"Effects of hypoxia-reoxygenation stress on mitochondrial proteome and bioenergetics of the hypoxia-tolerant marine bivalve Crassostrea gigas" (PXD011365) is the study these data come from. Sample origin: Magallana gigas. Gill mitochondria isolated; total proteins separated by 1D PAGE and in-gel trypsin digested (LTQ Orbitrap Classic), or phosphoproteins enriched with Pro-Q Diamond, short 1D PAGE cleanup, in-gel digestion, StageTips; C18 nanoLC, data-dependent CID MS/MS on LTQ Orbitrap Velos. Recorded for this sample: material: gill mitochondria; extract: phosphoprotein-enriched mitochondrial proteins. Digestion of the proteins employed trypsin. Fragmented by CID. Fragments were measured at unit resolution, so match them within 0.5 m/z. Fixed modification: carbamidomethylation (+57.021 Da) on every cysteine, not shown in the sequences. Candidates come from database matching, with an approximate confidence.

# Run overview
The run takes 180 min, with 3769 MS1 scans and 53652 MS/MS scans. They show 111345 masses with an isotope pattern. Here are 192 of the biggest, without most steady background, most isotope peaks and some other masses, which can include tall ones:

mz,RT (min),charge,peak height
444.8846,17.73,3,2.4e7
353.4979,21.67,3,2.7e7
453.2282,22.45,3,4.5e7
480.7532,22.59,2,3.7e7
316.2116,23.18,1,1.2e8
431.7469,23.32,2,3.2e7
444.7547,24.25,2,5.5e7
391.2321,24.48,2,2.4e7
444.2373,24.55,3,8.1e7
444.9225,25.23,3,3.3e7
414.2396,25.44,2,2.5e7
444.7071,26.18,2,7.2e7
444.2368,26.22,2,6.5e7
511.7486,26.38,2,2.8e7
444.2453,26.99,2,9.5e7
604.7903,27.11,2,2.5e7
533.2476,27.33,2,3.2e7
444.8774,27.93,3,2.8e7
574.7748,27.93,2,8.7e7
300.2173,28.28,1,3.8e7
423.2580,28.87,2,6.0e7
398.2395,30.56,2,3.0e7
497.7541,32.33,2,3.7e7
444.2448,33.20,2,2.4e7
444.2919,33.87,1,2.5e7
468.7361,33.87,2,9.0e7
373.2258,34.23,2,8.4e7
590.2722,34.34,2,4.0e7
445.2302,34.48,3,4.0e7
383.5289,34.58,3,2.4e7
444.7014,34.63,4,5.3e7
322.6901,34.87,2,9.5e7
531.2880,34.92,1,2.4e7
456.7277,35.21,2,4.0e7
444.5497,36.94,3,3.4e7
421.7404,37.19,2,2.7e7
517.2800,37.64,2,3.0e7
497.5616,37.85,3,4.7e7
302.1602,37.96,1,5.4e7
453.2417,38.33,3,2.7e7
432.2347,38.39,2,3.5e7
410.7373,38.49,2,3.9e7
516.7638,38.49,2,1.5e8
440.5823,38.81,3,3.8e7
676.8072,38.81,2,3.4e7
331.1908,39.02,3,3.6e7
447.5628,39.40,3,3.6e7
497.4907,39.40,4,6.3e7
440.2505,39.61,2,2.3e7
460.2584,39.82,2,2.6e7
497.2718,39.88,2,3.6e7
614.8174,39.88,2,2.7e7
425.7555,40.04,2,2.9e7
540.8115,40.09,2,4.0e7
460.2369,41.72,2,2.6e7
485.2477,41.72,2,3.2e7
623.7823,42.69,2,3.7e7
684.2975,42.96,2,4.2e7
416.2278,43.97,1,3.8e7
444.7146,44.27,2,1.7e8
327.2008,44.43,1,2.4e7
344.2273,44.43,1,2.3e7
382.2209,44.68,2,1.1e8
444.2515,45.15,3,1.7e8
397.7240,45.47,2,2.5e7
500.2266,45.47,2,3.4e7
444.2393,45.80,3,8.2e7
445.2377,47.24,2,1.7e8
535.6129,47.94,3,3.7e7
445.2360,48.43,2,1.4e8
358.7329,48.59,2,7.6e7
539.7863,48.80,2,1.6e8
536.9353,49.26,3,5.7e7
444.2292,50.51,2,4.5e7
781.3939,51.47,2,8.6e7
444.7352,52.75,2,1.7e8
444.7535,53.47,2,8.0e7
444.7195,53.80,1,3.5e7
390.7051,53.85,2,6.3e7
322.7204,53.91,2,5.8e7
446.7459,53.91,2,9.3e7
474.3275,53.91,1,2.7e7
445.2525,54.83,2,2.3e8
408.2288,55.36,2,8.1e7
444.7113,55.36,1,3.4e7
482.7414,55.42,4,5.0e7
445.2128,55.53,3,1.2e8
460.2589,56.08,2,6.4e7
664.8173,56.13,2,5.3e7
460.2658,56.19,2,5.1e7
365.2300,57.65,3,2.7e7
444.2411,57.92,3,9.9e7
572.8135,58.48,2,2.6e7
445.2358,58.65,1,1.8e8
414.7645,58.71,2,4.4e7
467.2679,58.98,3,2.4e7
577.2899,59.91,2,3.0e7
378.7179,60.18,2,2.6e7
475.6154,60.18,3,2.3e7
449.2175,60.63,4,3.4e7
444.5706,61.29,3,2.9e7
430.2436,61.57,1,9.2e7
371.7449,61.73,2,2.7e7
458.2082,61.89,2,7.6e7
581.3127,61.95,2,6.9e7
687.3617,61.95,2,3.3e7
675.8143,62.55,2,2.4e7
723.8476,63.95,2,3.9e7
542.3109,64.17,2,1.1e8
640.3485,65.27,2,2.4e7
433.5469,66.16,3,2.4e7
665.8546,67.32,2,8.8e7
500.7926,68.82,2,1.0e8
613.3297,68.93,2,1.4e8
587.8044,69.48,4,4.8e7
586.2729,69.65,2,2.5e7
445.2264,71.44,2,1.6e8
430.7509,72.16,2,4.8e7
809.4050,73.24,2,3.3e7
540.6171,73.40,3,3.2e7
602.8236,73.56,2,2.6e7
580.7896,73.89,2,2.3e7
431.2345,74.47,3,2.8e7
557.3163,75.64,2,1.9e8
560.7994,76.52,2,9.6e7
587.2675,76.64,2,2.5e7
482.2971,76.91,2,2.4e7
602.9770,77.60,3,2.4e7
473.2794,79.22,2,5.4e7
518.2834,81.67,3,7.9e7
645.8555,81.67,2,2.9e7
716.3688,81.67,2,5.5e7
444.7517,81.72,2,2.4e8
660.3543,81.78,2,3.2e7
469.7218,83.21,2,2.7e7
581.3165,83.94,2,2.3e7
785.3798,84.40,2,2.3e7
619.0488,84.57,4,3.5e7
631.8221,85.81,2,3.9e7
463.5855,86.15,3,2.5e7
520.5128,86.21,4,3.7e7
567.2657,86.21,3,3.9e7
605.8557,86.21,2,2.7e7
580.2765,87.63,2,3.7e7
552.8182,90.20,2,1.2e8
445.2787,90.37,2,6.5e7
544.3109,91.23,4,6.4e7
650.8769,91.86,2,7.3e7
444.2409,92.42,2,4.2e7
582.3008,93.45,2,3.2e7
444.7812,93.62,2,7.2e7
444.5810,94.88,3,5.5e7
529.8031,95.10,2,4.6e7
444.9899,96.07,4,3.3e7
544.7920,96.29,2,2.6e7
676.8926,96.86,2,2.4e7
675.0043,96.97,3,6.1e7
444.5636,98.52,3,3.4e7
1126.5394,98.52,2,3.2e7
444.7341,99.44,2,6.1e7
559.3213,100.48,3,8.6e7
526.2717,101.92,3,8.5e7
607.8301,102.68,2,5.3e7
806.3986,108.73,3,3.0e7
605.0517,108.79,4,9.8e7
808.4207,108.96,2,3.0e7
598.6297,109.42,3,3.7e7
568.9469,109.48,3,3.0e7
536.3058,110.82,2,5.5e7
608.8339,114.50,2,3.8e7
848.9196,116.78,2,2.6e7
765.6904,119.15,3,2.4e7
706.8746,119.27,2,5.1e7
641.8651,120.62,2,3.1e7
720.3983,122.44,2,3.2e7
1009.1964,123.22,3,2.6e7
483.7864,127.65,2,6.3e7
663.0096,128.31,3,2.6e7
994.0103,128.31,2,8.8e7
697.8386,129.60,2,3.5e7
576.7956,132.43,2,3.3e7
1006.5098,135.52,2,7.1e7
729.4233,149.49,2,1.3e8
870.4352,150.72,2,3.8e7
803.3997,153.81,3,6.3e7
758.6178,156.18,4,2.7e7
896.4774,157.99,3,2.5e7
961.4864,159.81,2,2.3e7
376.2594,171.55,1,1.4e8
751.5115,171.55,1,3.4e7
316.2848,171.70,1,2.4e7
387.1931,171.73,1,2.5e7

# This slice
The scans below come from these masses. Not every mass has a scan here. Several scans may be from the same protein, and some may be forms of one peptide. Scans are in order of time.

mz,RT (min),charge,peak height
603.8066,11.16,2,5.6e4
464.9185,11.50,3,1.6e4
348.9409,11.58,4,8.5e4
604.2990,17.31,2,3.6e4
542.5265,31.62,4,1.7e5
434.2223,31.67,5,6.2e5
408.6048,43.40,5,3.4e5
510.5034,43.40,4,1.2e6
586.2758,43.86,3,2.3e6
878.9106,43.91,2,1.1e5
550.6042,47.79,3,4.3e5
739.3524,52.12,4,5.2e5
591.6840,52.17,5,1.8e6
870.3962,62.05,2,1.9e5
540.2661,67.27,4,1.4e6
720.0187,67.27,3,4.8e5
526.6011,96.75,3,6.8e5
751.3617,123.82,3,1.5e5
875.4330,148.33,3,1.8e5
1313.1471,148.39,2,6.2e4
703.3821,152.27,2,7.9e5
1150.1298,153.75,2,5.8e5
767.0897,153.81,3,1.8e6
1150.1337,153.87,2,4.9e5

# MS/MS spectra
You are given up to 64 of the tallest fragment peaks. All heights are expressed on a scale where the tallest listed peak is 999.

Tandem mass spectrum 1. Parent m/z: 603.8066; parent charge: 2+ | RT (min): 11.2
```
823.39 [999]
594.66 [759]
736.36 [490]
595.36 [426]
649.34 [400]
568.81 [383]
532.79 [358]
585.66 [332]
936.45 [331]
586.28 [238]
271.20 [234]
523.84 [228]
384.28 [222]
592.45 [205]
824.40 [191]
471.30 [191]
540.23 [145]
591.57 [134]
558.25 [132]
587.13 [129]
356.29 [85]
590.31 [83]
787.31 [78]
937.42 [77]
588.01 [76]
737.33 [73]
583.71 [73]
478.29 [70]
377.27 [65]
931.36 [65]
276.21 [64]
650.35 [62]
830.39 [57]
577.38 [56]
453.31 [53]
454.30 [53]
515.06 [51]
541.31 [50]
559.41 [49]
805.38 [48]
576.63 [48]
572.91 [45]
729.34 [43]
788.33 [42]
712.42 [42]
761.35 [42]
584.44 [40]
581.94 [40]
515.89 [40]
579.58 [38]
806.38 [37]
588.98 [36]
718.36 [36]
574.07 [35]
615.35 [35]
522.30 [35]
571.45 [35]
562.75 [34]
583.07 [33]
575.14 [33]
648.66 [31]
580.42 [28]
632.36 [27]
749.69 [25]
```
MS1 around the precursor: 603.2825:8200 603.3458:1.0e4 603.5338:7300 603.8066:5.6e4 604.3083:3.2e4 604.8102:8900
Best hit: AAQISSGNTTTR
Confidence: 99%
Competing matches: none found
Matched peaks: 271.20 is b3; 276.21 is y2; 356.29 is a4; 377.27 is y3; 384.28 is b4; 453.31 is b5-H2O; 471.30 is b5; 478.29 is y4; 523.84 is y10-H2O^2; 532.79 is y10^2; 540.23 is b6-H2O; 558.25 is b6; 559.41 is b6 13C; 592.45 is y5; 594.66 is prec-H2O^2; 615.35 is b7; 632.36 is y6-NH3; 649.34 is y6; 650.35 is y6 13C; 712.42 is b8-NH3; 718.36 is y7-H2O; 729.34 is b8; 736.36 is y7; 737.33 is y7 13C; 805.38 is y8-H2O; 823.39 is y8; 824.40 is y8 13C; 830.39 is b9; 936.45 is y9; 937.42 is y9 13C

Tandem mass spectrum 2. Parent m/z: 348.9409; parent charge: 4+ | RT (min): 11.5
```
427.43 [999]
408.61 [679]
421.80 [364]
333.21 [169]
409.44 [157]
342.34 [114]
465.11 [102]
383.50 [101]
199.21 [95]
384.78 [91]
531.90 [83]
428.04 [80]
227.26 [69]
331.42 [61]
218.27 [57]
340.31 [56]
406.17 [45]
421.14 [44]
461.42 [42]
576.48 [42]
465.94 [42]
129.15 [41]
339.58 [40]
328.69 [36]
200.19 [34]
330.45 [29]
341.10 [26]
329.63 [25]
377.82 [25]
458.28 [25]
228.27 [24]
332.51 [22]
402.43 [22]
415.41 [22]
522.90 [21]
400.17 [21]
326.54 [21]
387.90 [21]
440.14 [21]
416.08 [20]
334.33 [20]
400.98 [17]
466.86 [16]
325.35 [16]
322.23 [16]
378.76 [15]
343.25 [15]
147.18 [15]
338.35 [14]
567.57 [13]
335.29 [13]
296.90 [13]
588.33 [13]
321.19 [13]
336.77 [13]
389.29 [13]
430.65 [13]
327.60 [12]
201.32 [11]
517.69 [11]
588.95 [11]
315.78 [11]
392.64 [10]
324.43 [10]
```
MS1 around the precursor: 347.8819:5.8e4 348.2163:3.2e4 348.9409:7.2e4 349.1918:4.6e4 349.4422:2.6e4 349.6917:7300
Best hit: IKTEM(ox)DKEALAK
Confidence: 99%
Competing matches: none found
Matched peaks: 129.15 is y1-H2O; 218.27 is y2; 330.45 is y6^2; 384.78 is y10^3; 387.90 is y7^2; 427.43 is y11^3; 461.42 is y8^2; 531.90 is b9^2; 576.48 is y10^2

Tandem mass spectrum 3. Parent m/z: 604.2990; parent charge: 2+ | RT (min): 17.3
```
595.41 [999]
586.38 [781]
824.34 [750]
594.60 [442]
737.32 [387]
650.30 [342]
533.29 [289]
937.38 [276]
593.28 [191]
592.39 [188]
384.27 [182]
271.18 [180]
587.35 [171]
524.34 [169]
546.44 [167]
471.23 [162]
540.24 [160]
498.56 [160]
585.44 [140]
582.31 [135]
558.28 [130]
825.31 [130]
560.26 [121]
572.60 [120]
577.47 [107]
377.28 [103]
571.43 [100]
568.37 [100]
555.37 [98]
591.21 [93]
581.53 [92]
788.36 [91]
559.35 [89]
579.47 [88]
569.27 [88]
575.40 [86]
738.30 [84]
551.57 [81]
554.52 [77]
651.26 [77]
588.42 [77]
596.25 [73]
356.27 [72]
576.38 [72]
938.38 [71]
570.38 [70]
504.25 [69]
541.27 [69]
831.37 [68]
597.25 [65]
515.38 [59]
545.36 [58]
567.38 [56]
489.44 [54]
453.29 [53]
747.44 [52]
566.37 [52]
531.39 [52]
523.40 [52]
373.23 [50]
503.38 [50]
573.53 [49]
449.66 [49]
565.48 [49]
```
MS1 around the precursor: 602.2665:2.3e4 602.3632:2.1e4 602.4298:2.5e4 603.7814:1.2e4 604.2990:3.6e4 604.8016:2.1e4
Compared with scan 1, this peptide measures about 0.98 Da heavier. Recurring here: scan 1's b3, b4, b5, b6, y3 and y10^2.
Best hit: AAQISSGN(deam)TTTR
Confidence: 95%
Competing matches: none found
Matched peaks: 271.18 is b3; 356.27 is a4; 377.28 is y3; 384.27 is b4; 453.29 is b5-H2O; 471.23 is b5; 533.29 is y10^2; 540.24 is b6-H2O; 558.28 is b6; 593.28 is y5; 595.41 is prec-H2O^2; 650.30 is y6; 651.26 is y6 13C; 737.32 is y7; 738.30 is y7 13C; 824.34 is y8; 825.31 is y8 13C; 831.37 is b9; 937.38 is y9; 938.38 is y9 13C

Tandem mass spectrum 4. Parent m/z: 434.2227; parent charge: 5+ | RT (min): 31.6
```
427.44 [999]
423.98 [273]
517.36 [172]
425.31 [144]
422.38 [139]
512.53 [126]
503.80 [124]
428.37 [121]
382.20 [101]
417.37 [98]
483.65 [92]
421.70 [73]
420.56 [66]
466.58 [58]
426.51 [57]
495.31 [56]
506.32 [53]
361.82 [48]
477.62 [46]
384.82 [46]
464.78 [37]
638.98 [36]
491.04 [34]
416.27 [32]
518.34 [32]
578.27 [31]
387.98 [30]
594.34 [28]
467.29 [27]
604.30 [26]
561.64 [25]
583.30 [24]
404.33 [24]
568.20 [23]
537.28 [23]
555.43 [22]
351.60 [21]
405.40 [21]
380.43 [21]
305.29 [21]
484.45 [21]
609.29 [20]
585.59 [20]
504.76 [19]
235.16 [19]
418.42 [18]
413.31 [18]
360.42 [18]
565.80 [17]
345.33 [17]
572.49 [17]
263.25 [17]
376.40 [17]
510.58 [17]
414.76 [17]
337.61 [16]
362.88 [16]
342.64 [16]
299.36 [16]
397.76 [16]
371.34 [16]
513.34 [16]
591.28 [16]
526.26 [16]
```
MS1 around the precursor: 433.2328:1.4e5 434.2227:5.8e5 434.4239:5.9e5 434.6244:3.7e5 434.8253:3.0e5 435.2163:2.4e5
Best hit: KKLDFSGDDQTVHVAGGQHK
Confidence: 99%
Competing matches: none found
Matched peaks: 417.37 is y8^2; 483.65 is y14^3; 503.80 is b9^2; 517.36 is y10^2

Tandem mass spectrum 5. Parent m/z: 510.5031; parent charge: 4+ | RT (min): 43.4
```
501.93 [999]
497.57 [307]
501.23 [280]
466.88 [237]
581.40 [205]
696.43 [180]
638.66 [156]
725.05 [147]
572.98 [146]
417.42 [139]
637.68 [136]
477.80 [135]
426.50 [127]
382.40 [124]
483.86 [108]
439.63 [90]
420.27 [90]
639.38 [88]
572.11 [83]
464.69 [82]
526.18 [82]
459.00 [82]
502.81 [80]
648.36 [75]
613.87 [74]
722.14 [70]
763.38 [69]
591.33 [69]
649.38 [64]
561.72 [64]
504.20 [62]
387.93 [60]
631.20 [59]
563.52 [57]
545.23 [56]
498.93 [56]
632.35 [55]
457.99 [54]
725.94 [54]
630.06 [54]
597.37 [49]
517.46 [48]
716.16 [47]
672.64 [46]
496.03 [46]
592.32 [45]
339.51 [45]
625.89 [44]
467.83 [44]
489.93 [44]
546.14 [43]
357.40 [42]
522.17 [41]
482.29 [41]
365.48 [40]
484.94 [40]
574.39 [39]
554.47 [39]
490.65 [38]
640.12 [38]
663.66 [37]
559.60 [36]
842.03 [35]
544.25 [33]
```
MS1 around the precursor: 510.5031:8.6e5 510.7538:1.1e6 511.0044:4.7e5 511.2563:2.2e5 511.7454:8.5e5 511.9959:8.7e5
Compared with scan 4, this peptide measures about 128.09 Da lighter. Recurring here: scan 4's y8^2 and y14^3. Moved by the same mass, divided by the ion's charge: that scan's b9^2 to 439.63 (b8^2 here).
Best hit: KLDFSGDDQTVHVAGGQHK
Confidence: 99%
Competing matches: none found
Matched peaks: 382.40 is b7^2; 417.42 is y8^2; 426.50 is y12^3; 439.63 is b8^2; 464.69 is y13^3; 466.88 is y9^2; 483.86 is y14^3; 526.18 is y5; 581.40 is y11^2; 591.33 is b5; 597.37 is y6; 648.36 is b6; 696.43 is y7 or y13^2; 725.05 is y14^2; 763.38 is b7

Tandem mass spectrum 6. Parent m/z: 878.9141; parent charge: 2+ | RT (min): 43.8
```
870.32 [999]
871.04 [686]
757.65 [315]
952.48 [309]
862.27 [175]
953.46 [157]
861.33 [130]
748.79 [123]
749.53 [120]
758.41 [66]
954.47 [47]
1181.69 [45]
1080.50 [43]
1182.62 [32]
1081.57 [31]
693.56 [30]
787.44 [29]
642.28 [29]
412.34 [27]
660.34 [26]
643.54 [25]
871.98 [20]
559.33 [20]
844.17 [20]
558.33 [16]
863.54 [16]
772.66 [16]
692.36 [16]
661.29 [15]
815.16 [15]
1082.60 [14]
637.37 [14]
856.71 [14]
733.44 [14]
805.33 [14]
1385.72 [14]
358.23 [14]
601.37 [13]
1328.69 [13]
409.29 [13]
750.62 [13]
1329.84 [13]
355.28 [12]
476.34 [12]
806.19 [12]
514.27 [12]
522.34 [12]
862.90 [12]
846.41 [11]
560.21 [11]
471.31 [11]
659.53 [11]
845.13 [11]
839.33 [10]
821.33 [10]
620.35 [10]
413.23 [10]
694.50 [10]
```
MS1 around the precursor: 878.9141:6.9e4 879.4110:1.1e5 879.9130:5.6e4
Best hit: QDQGFTKPYSEETAR
Confidence: 99%
Competing matches: none found
Matched peaks: 412.34 is b4-NH3; 413.23 is b4-NH3 13C; 559.33 is b5-NH3; 660.34 is b6-NH3; 693.56 is y12^2; 748.79 is y13-H2O^2 or y13-NH3^2; 757.65 is y13^2; 787.44 is b7-H2O; 870.32 is prec-H2O^2; 952.48 is y8; 953.46 is y8 13C; 1080.50 is y9; 1081.57 is y9 13C; 1181.69 is y10; 1182.62 is y10 13C

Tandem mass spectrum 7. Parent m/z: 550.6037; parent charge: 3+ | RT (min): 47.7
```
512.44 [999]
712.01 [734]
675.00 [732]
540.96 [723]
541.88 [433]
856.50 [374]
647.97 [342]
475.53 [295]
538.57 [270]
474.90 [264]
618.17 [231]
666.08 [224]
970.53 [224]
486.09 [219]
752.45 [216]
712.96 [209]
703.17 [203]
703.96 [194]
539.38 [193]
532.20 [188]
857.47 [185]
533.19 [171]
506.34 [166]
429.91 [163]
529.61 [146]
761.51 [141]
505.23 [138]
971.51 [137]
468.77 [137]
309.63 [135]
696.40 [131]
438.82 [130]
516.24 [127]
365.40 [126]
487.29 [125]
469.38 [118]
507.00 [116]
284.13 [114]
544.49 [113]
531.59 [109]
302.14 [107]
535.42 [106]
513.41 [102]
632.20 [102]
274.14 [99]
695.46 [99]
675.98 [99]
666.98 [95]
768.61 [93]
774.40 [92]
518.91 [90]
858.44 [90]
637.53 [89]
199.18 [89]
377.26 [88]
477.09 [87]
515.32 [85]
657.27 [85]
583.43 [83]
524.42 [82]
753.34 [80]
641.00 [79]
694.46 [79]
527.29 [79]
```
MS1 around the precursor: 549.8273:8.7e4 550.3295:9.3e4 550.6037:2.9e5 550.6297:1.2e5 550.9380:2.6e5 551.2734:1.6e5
Best hit: DWNKTEEEIKTEK
Confidence: 99%
Competing matches: none found
Matched peaks: 274.14 is a2; 284.13 is b2-H2O; 302.14 is b2; 377.26 is y3; 438.82 is y7^2; 505.23 is y4; 512.44 is y12^3; 527.29 is b4-NH3; 618.17 is y10^2 or y5; 637.53 is b10^2; 675.00 is y11^2; 752.45 is b12^2; 774.40 is b6

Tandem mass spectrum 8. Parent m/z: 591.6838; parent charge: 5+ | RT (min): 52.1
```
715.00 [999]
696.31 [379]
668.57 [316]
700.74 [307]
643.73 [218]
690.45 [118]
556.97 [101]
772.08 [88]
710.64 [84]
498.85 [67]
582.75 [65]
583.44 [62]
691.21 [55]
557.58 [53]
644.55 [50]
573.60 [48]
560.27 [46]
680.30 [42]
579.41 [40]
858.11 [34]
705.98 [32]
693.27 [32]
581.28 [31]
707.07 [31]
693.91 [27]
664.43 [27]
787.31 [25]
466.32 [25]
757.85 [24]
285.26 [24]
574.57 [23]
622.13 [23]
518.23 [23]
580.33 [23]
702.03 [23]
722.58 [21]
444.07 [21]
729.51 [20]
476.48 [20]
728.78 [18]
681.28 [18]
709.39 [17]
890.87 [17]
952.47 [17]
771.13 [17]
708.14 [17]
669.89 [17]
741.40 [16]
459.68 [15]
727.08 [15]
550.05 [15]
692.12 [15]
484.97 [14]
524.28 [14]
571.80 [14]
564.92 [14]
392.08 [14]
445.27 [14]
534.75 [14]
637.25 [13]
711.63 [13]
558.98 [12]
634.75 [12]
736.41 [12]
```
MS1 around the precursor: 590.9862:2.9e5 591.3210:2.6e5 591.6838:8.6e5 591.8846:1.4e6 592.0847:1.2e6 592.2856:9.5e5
Best hit: VGQVSYHDPSKQDQGFTKPYSEETAR
Confidence: 90%
Competing matches: none found
Matched peaks: 285.26 is b3; 668.57 is b18^3; 690.45 is y18^3; 700.74 is b19^3

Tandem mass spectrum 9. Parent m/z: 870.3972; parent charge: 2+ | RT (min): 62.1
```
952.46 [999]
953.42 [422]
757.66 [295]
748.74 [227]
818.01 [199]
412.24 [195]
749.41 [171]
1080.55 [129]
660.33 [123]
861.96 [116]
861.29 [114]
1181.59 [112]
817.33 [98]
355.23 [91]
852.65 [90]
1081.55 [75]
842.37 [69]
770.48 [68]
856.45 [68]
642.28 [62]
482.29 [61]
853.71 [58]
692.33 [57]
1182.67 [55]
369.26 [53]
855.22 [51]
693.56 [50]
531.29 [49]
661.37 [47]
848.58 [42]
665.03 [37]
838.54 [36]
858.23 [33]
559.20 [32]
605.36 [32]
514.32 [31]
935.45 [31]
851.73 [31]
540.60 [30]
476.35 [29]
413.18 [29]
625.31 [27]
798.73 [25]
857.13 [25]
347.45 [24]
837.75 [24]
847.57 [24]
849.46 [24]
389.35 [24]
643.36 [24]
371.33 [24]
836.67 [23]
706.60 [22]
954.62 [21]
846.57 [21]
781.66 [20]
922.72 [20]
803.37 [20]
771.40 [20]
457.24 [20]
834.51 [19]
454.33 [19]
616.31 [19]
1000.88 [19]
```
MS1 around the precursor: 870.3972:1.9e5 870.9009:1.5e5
Relative to scan 6, this peptide measures about 17.03 Da lighter. Recurring here: scan 6's y8, y9, y10 and y13^2.
Best hit: (pyro)-QDQGFTKPYSEETAR
Confidence: 99%
Competing matches: none found
Matched peaks: 355.23 is b3; 412.24 is b4; 413.18 is b4 13C; 476.35 is y4; 531.29 is a5; 559.20 is b5; 605.36 is y5; 642.28 is b6-H2O; 660.33 is b6; 661.37 is b6 13C; 692.33 is y6; 757.66 is y13^2; 861.29 is prec-H2O^2; 935.45 is y8-NH3; 952.46 is y8; 953.42 is y8 13C; 1080.55 is y9; 1081.55 is y9 13C; 1181.59 is y10; 1182.67 is y10 13C

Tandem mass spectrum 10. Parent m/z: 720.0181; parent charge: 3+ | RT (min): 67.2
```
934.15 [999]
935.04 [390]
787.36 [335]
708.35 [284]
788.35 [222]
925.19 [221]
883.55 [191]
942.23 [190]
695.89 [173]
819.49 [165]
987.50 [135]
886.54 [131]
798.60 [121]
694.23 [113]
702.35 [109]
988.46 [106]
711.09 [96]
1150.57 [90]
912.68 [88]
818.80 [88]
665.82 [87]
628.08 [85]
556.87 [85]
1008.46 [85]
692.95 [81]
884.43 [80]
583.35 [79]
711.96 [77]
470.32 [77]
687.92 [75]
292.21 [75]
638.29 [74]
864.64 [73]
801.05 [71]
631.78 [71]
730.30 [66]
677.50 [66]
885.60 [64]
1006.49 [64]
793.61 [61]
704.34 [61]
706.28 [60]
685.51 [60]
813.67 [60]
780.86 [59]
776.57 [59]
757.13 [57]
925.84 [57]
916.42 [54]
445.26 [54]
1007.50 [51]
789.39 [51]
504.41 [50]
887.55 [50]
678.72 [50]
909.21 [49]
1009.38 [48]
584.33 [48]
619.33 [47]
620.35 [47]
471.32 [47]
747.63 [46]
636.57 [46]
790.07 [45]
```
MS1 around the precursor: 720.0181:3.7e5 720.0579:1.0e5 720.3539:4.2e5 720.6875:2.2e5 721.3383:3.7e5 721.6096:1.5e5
Best hit: YKTEGESNVYTVGFIGEHK
Confidence: 99%
Competing matches: none found
Matched peaks: 470.32 is y4; 583.35 is y5; 708.35 is b6; 730.30 is y6; 787.36 is y7; 818.80 is y15^2; 883.55 is y16^2; 886.54 is y8; 887.55 is y8 13C; 934.15 is y17^2; 987.50 is y9; 988.46 is y9 13C; 1006.49 is b18^2; 1008.46 is b9; 1009.38 is b9 13C; 1150.57 is y10

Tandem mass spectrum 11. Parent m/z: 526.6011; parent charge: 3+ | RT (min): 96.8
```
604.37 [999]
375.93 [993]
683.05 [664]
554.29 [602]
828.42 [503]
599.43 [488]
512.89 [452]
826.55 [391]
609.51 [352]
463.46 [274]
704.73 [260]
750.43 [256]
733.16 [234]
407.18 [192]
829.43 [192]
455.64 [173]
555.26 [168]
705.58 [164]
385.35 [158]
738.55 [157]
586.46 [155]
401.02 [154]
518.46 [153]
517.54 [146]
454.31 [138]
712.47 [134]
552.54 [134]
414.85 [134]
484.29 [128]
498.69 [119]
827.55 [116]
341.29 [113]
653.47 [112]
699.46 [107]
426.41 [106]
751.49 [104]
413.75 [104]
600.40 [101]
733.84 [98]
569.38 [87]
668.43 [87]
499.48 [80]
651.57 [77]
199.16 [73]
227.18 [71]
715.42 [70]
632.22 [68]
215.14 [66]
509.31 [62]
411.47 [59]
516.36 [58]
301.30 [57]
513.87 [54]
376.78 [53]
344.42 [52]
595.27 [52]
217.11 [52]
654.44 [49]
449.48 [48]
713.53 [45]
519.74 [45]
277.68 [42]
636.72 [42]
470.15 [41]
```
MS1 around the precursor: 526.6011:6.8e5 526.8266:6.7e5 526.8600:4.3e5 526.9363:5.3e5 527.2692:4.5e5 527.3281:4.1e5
Best hit: IGWRDEAPVFMTR
Confidence: 99%
Competing matches: none found
Matched peaks: 277.68 is y4^2; 375.93 is y6^2; 407.18 is y3; 411.47 is y7^2; 414.85 is b7^2; 454.31 is b8-H2O^2; 463.46 is b8^2; 512.89 is b9^2; 554.29 is y4; 555.26 is y4 13C; 586.46 is b10^2; 653.47 is y5; 654.44 is y5 13C; 733.16 is y12^2; 750.43 is y6; 751.49 is y6 13C; 828.42 is b7; 829.43 is b7 13C

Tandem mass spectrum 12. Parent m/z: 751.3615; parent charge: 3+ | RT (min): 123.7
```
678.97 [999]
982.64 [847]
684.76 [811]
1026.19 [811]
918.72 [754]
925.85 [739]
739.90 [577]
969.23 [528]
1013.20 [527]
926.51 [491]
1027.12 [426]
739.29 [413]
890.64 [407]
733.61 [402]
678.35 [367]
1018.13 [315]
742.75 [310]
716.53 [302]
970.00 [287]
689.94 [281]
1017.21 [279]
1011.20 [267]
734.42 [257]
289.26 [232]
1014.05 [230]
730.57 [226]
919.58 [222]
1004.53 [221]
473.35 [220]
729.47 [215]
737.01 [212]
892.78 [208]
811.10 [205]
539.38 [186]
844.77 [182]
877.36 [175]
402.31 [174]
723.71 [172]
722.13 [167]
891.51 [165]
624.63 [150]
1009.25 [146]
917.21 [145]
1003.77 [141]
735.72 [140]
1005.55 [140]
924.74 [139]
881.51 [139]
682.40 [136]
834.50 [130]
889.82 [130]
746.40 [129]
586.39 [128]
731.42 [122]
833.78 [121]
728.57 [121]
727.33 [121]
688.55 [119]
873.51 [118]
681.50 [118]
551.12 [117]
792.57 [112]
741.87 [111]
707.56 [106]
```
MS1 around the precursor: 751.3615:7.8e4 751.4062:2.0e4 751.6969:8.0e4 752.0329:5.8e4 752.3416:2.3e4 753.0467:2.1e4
Best hit: QLYTQQEIQDQMCLALGGR
Confidence: 90%
Competing matches: none found
Matched peaks: 289.26 is y3; 402.31 is y4; 473.35 is y5; 586.39 is y6; 624.63 is b10^2 or y11^2; 681.50 is y12^2; 688.55 is b11^2; 746.40 is y7; 833.78 is b13^2; 877.36 is y8; 890.64 is b14^2; 924.74 is y16^2; 925.85 is b15^2; 982.64 is b16^2; 1004.53 is b8; 1011.20 is b17^2

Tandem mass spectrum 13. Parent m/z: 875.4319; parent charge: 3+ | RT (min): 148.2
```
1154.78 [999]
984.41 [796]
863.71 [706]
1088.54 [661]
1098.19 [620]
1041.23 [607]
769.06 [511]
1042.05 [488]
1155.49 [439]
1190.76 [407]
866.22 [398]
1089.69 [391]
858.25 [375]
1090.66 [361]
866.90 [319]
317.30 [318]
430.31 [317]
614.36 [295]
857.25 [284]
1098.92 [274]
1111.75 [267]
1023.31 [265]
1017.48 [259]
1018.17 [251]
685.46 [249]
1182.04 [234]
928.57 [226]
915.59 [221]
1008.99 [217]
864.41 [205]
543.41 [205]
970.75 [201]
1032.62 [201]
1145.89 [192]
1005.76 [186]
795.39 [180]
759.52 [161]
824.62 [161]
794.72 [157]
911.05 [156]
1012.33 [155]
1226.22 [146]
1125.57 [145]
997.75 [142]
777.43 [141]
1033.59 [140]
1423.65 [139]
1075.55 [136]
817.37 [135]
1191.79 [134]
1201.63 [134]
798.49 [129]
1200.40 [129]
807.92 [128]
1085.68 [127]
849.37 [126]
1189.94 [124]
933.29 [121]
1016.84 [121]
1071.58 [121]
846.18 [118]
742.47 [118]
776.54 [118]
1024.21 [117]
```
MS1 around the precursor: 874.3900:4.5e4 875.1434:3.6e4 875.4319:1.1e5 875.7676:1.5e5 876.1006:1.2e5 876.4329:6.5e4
Best hit: MASLTSGFSGADIANICNEAALIAAR
Confidence: 99%
Competing matches: none found
Matched peaks: 317.30 is y3; 430.31 is y4; 543.41 is y5; 614.36 is y6; 685.46 is y7; 769.06 is b16^2; 777.43 is b8-H2O; 795.39 is b8; 807.92 is y15^2; 849.37 is b17^2; 864.41 is b9-H2O; 915.59 is y18^2; 928.57 is y9; 970.75 is b19^2; 1017.48 is y20^2; 1032.62 is b21-H2O^2; 1041.23 is b21^2; 1071.58 is y10-NH3; 1088.54 is y10; 1089.69 is y10 13C; 1098.19 is b22^2; 1111.75 is y22^2; 1125.57 is b12; 1154.78 is b23^2; 1189.94 is b24^2; 1201.63 is y11; 1423.65 is b15

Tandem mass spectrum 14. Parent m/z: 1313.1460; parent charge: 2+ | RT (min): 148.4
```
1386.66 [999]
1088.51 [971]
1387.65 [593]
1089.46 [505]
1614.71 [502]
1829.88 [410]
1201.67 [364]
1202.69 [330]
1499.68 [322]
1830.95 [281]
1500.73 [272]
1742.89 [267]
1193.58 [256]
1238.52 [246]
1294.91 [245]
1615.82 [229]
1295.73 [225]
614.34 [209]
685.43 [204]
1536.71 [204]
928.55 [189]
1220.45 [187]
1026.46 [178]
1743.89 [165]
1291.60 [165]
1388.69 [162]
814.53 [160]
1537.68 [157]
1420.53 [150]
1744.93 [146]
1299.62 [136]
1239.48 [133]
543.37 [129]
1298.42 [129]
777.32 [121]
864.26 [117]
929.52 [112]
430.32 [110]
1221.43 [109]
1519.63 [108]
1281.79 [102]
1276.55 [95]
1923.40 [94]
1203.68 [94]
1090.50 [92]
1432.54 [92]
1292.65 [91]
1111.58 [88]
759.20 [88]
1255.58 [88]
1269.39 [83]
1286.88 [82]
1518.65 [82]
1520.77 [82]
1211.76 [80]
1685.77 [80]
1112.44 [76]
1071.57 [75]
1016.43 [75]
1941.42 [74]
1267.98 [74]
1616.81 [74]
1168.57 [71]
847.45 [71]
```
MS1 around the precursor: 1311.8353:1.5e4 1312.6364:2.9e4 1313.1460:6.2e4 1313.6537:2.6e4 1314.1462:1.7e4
Best hit: MASLTSGFSGADIANICNEAALIAAR picked at isotope +1
Confidence: 99%
Competing matches: none found
Matched peaks: 430.32 is y4; 543.37 is y5; 614.34 is y6; 685.43 is y7; 777.32 is b8-H2O; 814.53 is y8; 864.26 is b9-H2O; 928.55 is y9; 929.52 is y9 13C; 1071.57 is y10-NH3; 1088.51 is y10; 1089.46 is y10 13C; 1111.58 is y22^2; 1168.57 is y23^2; 1201.67 is y11; 1202.69 is y11 13C; 1211.76 is y24^2; 1220.45 is b13-H2O; 1221.43 is b13-H2O 13C; 1238.52 is b13; 1239.48 is b13 13C; 1291.60 is b14-H2O; 1292.65 is b14-H2O 13C; 1386.66 is y13; 1387.65 is y13 13C; 1499.68 is y14; 1500.73 is y14 13C; 1518.65 is b16-H2O; 1519.63 is b16-NH3; 1520.77 is b16-NH3 13C; 1536.71 is b16; 1537.68 is b16 13C; 1614.71 is y15; 1615.82 is y15 13C; 1685.77 is y16; 1742.89 is y17; 1743.89 is y17 13C; 1829.88 is y18; 1830.95 is y18 13C

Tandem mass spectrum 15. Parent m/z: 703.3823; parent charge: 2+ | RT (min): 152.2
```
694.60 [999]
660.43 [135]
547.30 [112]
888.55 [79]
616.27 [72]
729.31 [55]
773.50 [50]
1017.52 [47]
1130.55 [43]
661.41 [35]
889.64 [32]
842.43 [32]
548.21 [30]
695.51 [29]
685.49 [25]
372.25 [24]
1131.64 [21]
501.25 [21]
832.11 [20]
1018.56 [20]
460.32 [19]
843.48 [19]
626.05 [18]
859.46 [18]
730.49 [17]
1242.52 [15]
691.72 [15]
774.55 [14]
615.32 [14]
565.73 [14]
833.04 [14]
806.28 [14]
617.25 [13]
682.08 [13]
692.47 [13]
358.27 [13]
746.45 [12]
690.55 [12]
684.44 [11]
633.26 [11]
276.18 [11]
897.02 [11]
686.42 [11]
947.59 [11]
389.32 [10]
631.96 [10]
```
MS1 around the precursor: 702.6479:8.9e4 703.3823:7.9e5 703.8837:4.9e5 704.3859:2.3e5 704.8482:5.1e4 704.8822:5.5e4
Best hit: QFLEDIISDVVK
Confidence: 99%
Competing matches: none found
Matched peaks: 372.25 is b3-NH3; 460.32 is y4; 501.25 is b4-NH3; 547.30 is y5; 548.21 is y5 13C; 616.27 is b5-NH3; 617.25 is b5-NH3 13C; 660.43 is y6; 661.41 is y6 13C; 694.60 is prec-H2O^2; 729.31 is b6-NH3; 730.49 is b6-NH3 13C; 773.50 is y7; 774.55 is y7 13C; 842.43 is b7-NH3; 843.48 is b7-NH3 13C; 859.46 is b7; 888.55 is y8; 889.64 is y8 13C; 1017.52 is y9; 1018.56 is y9 13C; 1130.55 is y10; 1131.64 is y10 13C

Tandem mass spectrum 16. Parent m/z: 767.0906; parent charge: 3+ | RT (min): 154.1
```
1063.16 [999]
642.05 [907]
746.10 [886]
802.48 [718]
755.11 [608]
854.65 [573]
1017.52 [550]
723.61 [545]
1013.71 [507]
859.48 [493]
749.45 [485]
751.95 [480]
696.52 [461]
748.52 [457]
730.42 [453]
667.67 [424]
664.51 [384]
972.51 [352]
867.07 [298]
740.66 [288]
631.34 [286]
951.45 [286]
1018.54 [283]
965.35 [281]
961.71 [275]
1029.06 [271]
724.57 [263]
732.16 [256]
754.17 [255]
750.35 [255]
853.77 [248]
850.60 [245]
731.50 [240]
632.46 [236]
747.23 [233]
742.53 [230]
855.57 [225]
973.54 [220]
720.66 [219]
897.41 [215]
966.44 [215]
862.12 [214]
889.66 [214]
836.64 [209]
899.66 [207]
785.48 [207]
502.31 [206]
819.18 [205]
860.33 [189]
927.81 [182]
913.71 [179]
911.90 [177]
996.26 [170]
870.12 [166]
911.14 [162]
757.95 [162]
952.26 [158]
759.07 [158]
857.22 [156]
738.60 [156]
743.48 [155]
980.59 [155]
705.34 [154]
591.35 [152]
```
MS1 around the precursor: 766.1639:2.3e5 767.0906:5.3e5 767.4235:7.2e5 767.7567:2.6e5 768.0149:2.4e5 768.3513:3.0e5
Best hit: ILQVLESAYPNVLEVEDLVR
Confidence: 99%
Competing matches: none found
Matched peaks: 502.31 is y4; 631.34 is y5; 642.05 is y11^2; 664.51 is b12^2; 696.52 is b6; 723.61 is y12^2; 730.42 is y6; 731.50 is y6 13C; 785.48 is b14^2; 802.48 is y14^2; 854.65 is b8; 855.57 is b8 13C; 859.48 is y7; 860.33 is y7 13C; 867.07 is y15^2; 899.66 is b16^2; 972.51 is y8; 973.54 is y8 13C; 1013.71 is b18^2; 1017.52 is b9; 1018.54 is b9 13C; 1063.16 is b19^2

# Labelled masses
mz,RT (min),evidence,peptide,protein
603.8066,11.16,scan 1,AAQISSGNTTTR,Uncharacterized protein (K1S2Y0)
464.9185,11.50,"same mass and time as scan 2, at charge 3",IKTEM(ox)DKEALAK,AFG3-like protein 2 (K1PNC7)
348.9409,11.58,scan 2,IKTEM(ox)DKEALAK,AFG3-like protein 2 (K1PNC7)
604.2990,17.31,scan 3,AAQISSGN(deam)TTTR,Uncharacterized protein (K1S2Y0)
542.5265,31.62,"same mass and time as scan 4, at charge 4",KKLDFSGDDQTVHVAGGQHK,Uncharacterized protein (K1S2Y0)
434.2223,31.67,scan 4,KKLDFSGDDQTVHVAGGQHK,Uncharacterized protein (K1S2Y0)
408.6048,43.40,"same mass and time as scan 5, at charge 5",KLDFSGDDQTVHVAGGQHK,Uncharacterized protein (K1S2Y0)
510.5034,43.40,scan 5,KLDFSGDDQTVHVAGGQHK,Uncharacterized protein (K1S2Y0)
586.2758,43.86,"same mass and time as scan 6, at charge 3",QDQGFTKPYSEETAR,AFG3-like protein 2 (K1PNC7)
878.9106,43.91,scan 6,QDQGFTKPYSEETAR,AFG3-like protein 2 (K1PNC7)
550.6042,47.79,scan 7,DWNKTEEEIKTEK,AFG3-like protein 2 (K1PNC7)
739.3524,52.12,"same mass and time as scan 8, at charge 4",VGQVSYHDPSKQDQGFTKPYSEETAR,AFG3-like protein 2 (K1PNC7)
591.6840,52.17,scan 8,VGQVSYHDPSKQDQGFTKPYSEETAR,AFG3-like protein 2 (K1PNC7)
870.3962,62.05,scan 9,(pyro)-QDQGFTKPYSEETAR,AFG3-like protein 2 (K1PNC7)
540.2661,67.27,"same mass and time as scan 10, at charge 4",YKTEGESNVYTVGFIGEHK,Uncharacterized protein (K1S2Y0)
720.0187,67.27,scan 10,YKTEGESNVYTVGFIGEHK,Uncharacterized protein (K1S2Y0)
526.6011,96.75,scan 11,IGWRDEAPVFMTR,Uncharacterized protein (A0A8W8J9E9)
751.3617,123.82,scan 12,QLYTQQEIQDQMCLALGGR,AFG3-like protein 2 (K1PNC7)
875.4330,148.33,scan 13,MASLTSGFSGADIANICNEAALIAAR,AFG3-like protein 2 (K1PNC7)
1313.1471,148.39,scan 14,MASLTSGFSGADIANICNEAALIAAR picked at isotope +1,AFG3-like protein 2 (K1PNC7)
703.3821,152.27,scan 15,QFLEDIISDVVK,Neurobeachin (K1QET6)
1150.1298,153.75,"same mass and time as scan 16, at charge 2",ILQVLESAYPNVLEVEDLVR,Uncharacterized protein (K1S2Y0)
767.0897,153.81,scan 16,ILQVLESAYPNVLEVEDLVR,Uncharacterized protein (K1S2Y0)
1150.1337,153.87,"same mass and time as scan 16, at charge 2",ILQVLESAYPNVLEVEDLVR,Uncharacterized protein (K1S2Y0)

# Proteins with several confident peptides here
- Scans 1, 3, 4, 5, 10 and 16: 5 peptides of Uncharacterized protein (CGI_10028468, K1S2Y0, Magallana gigas). These scans cover residues 68-87, 219-238, 325-343 and 357-368 of its 617 residues.
- Scans 2, 6, 7, 8, 9, 12, 13 and 14: 6 peptides of AFG3-like protein 2 (CGI_10019392, K1PNC7, Magallana gigas). These scans cover residues 511-522, 524-549, 629-647, 685-710 and 793-805 of its 834 residues.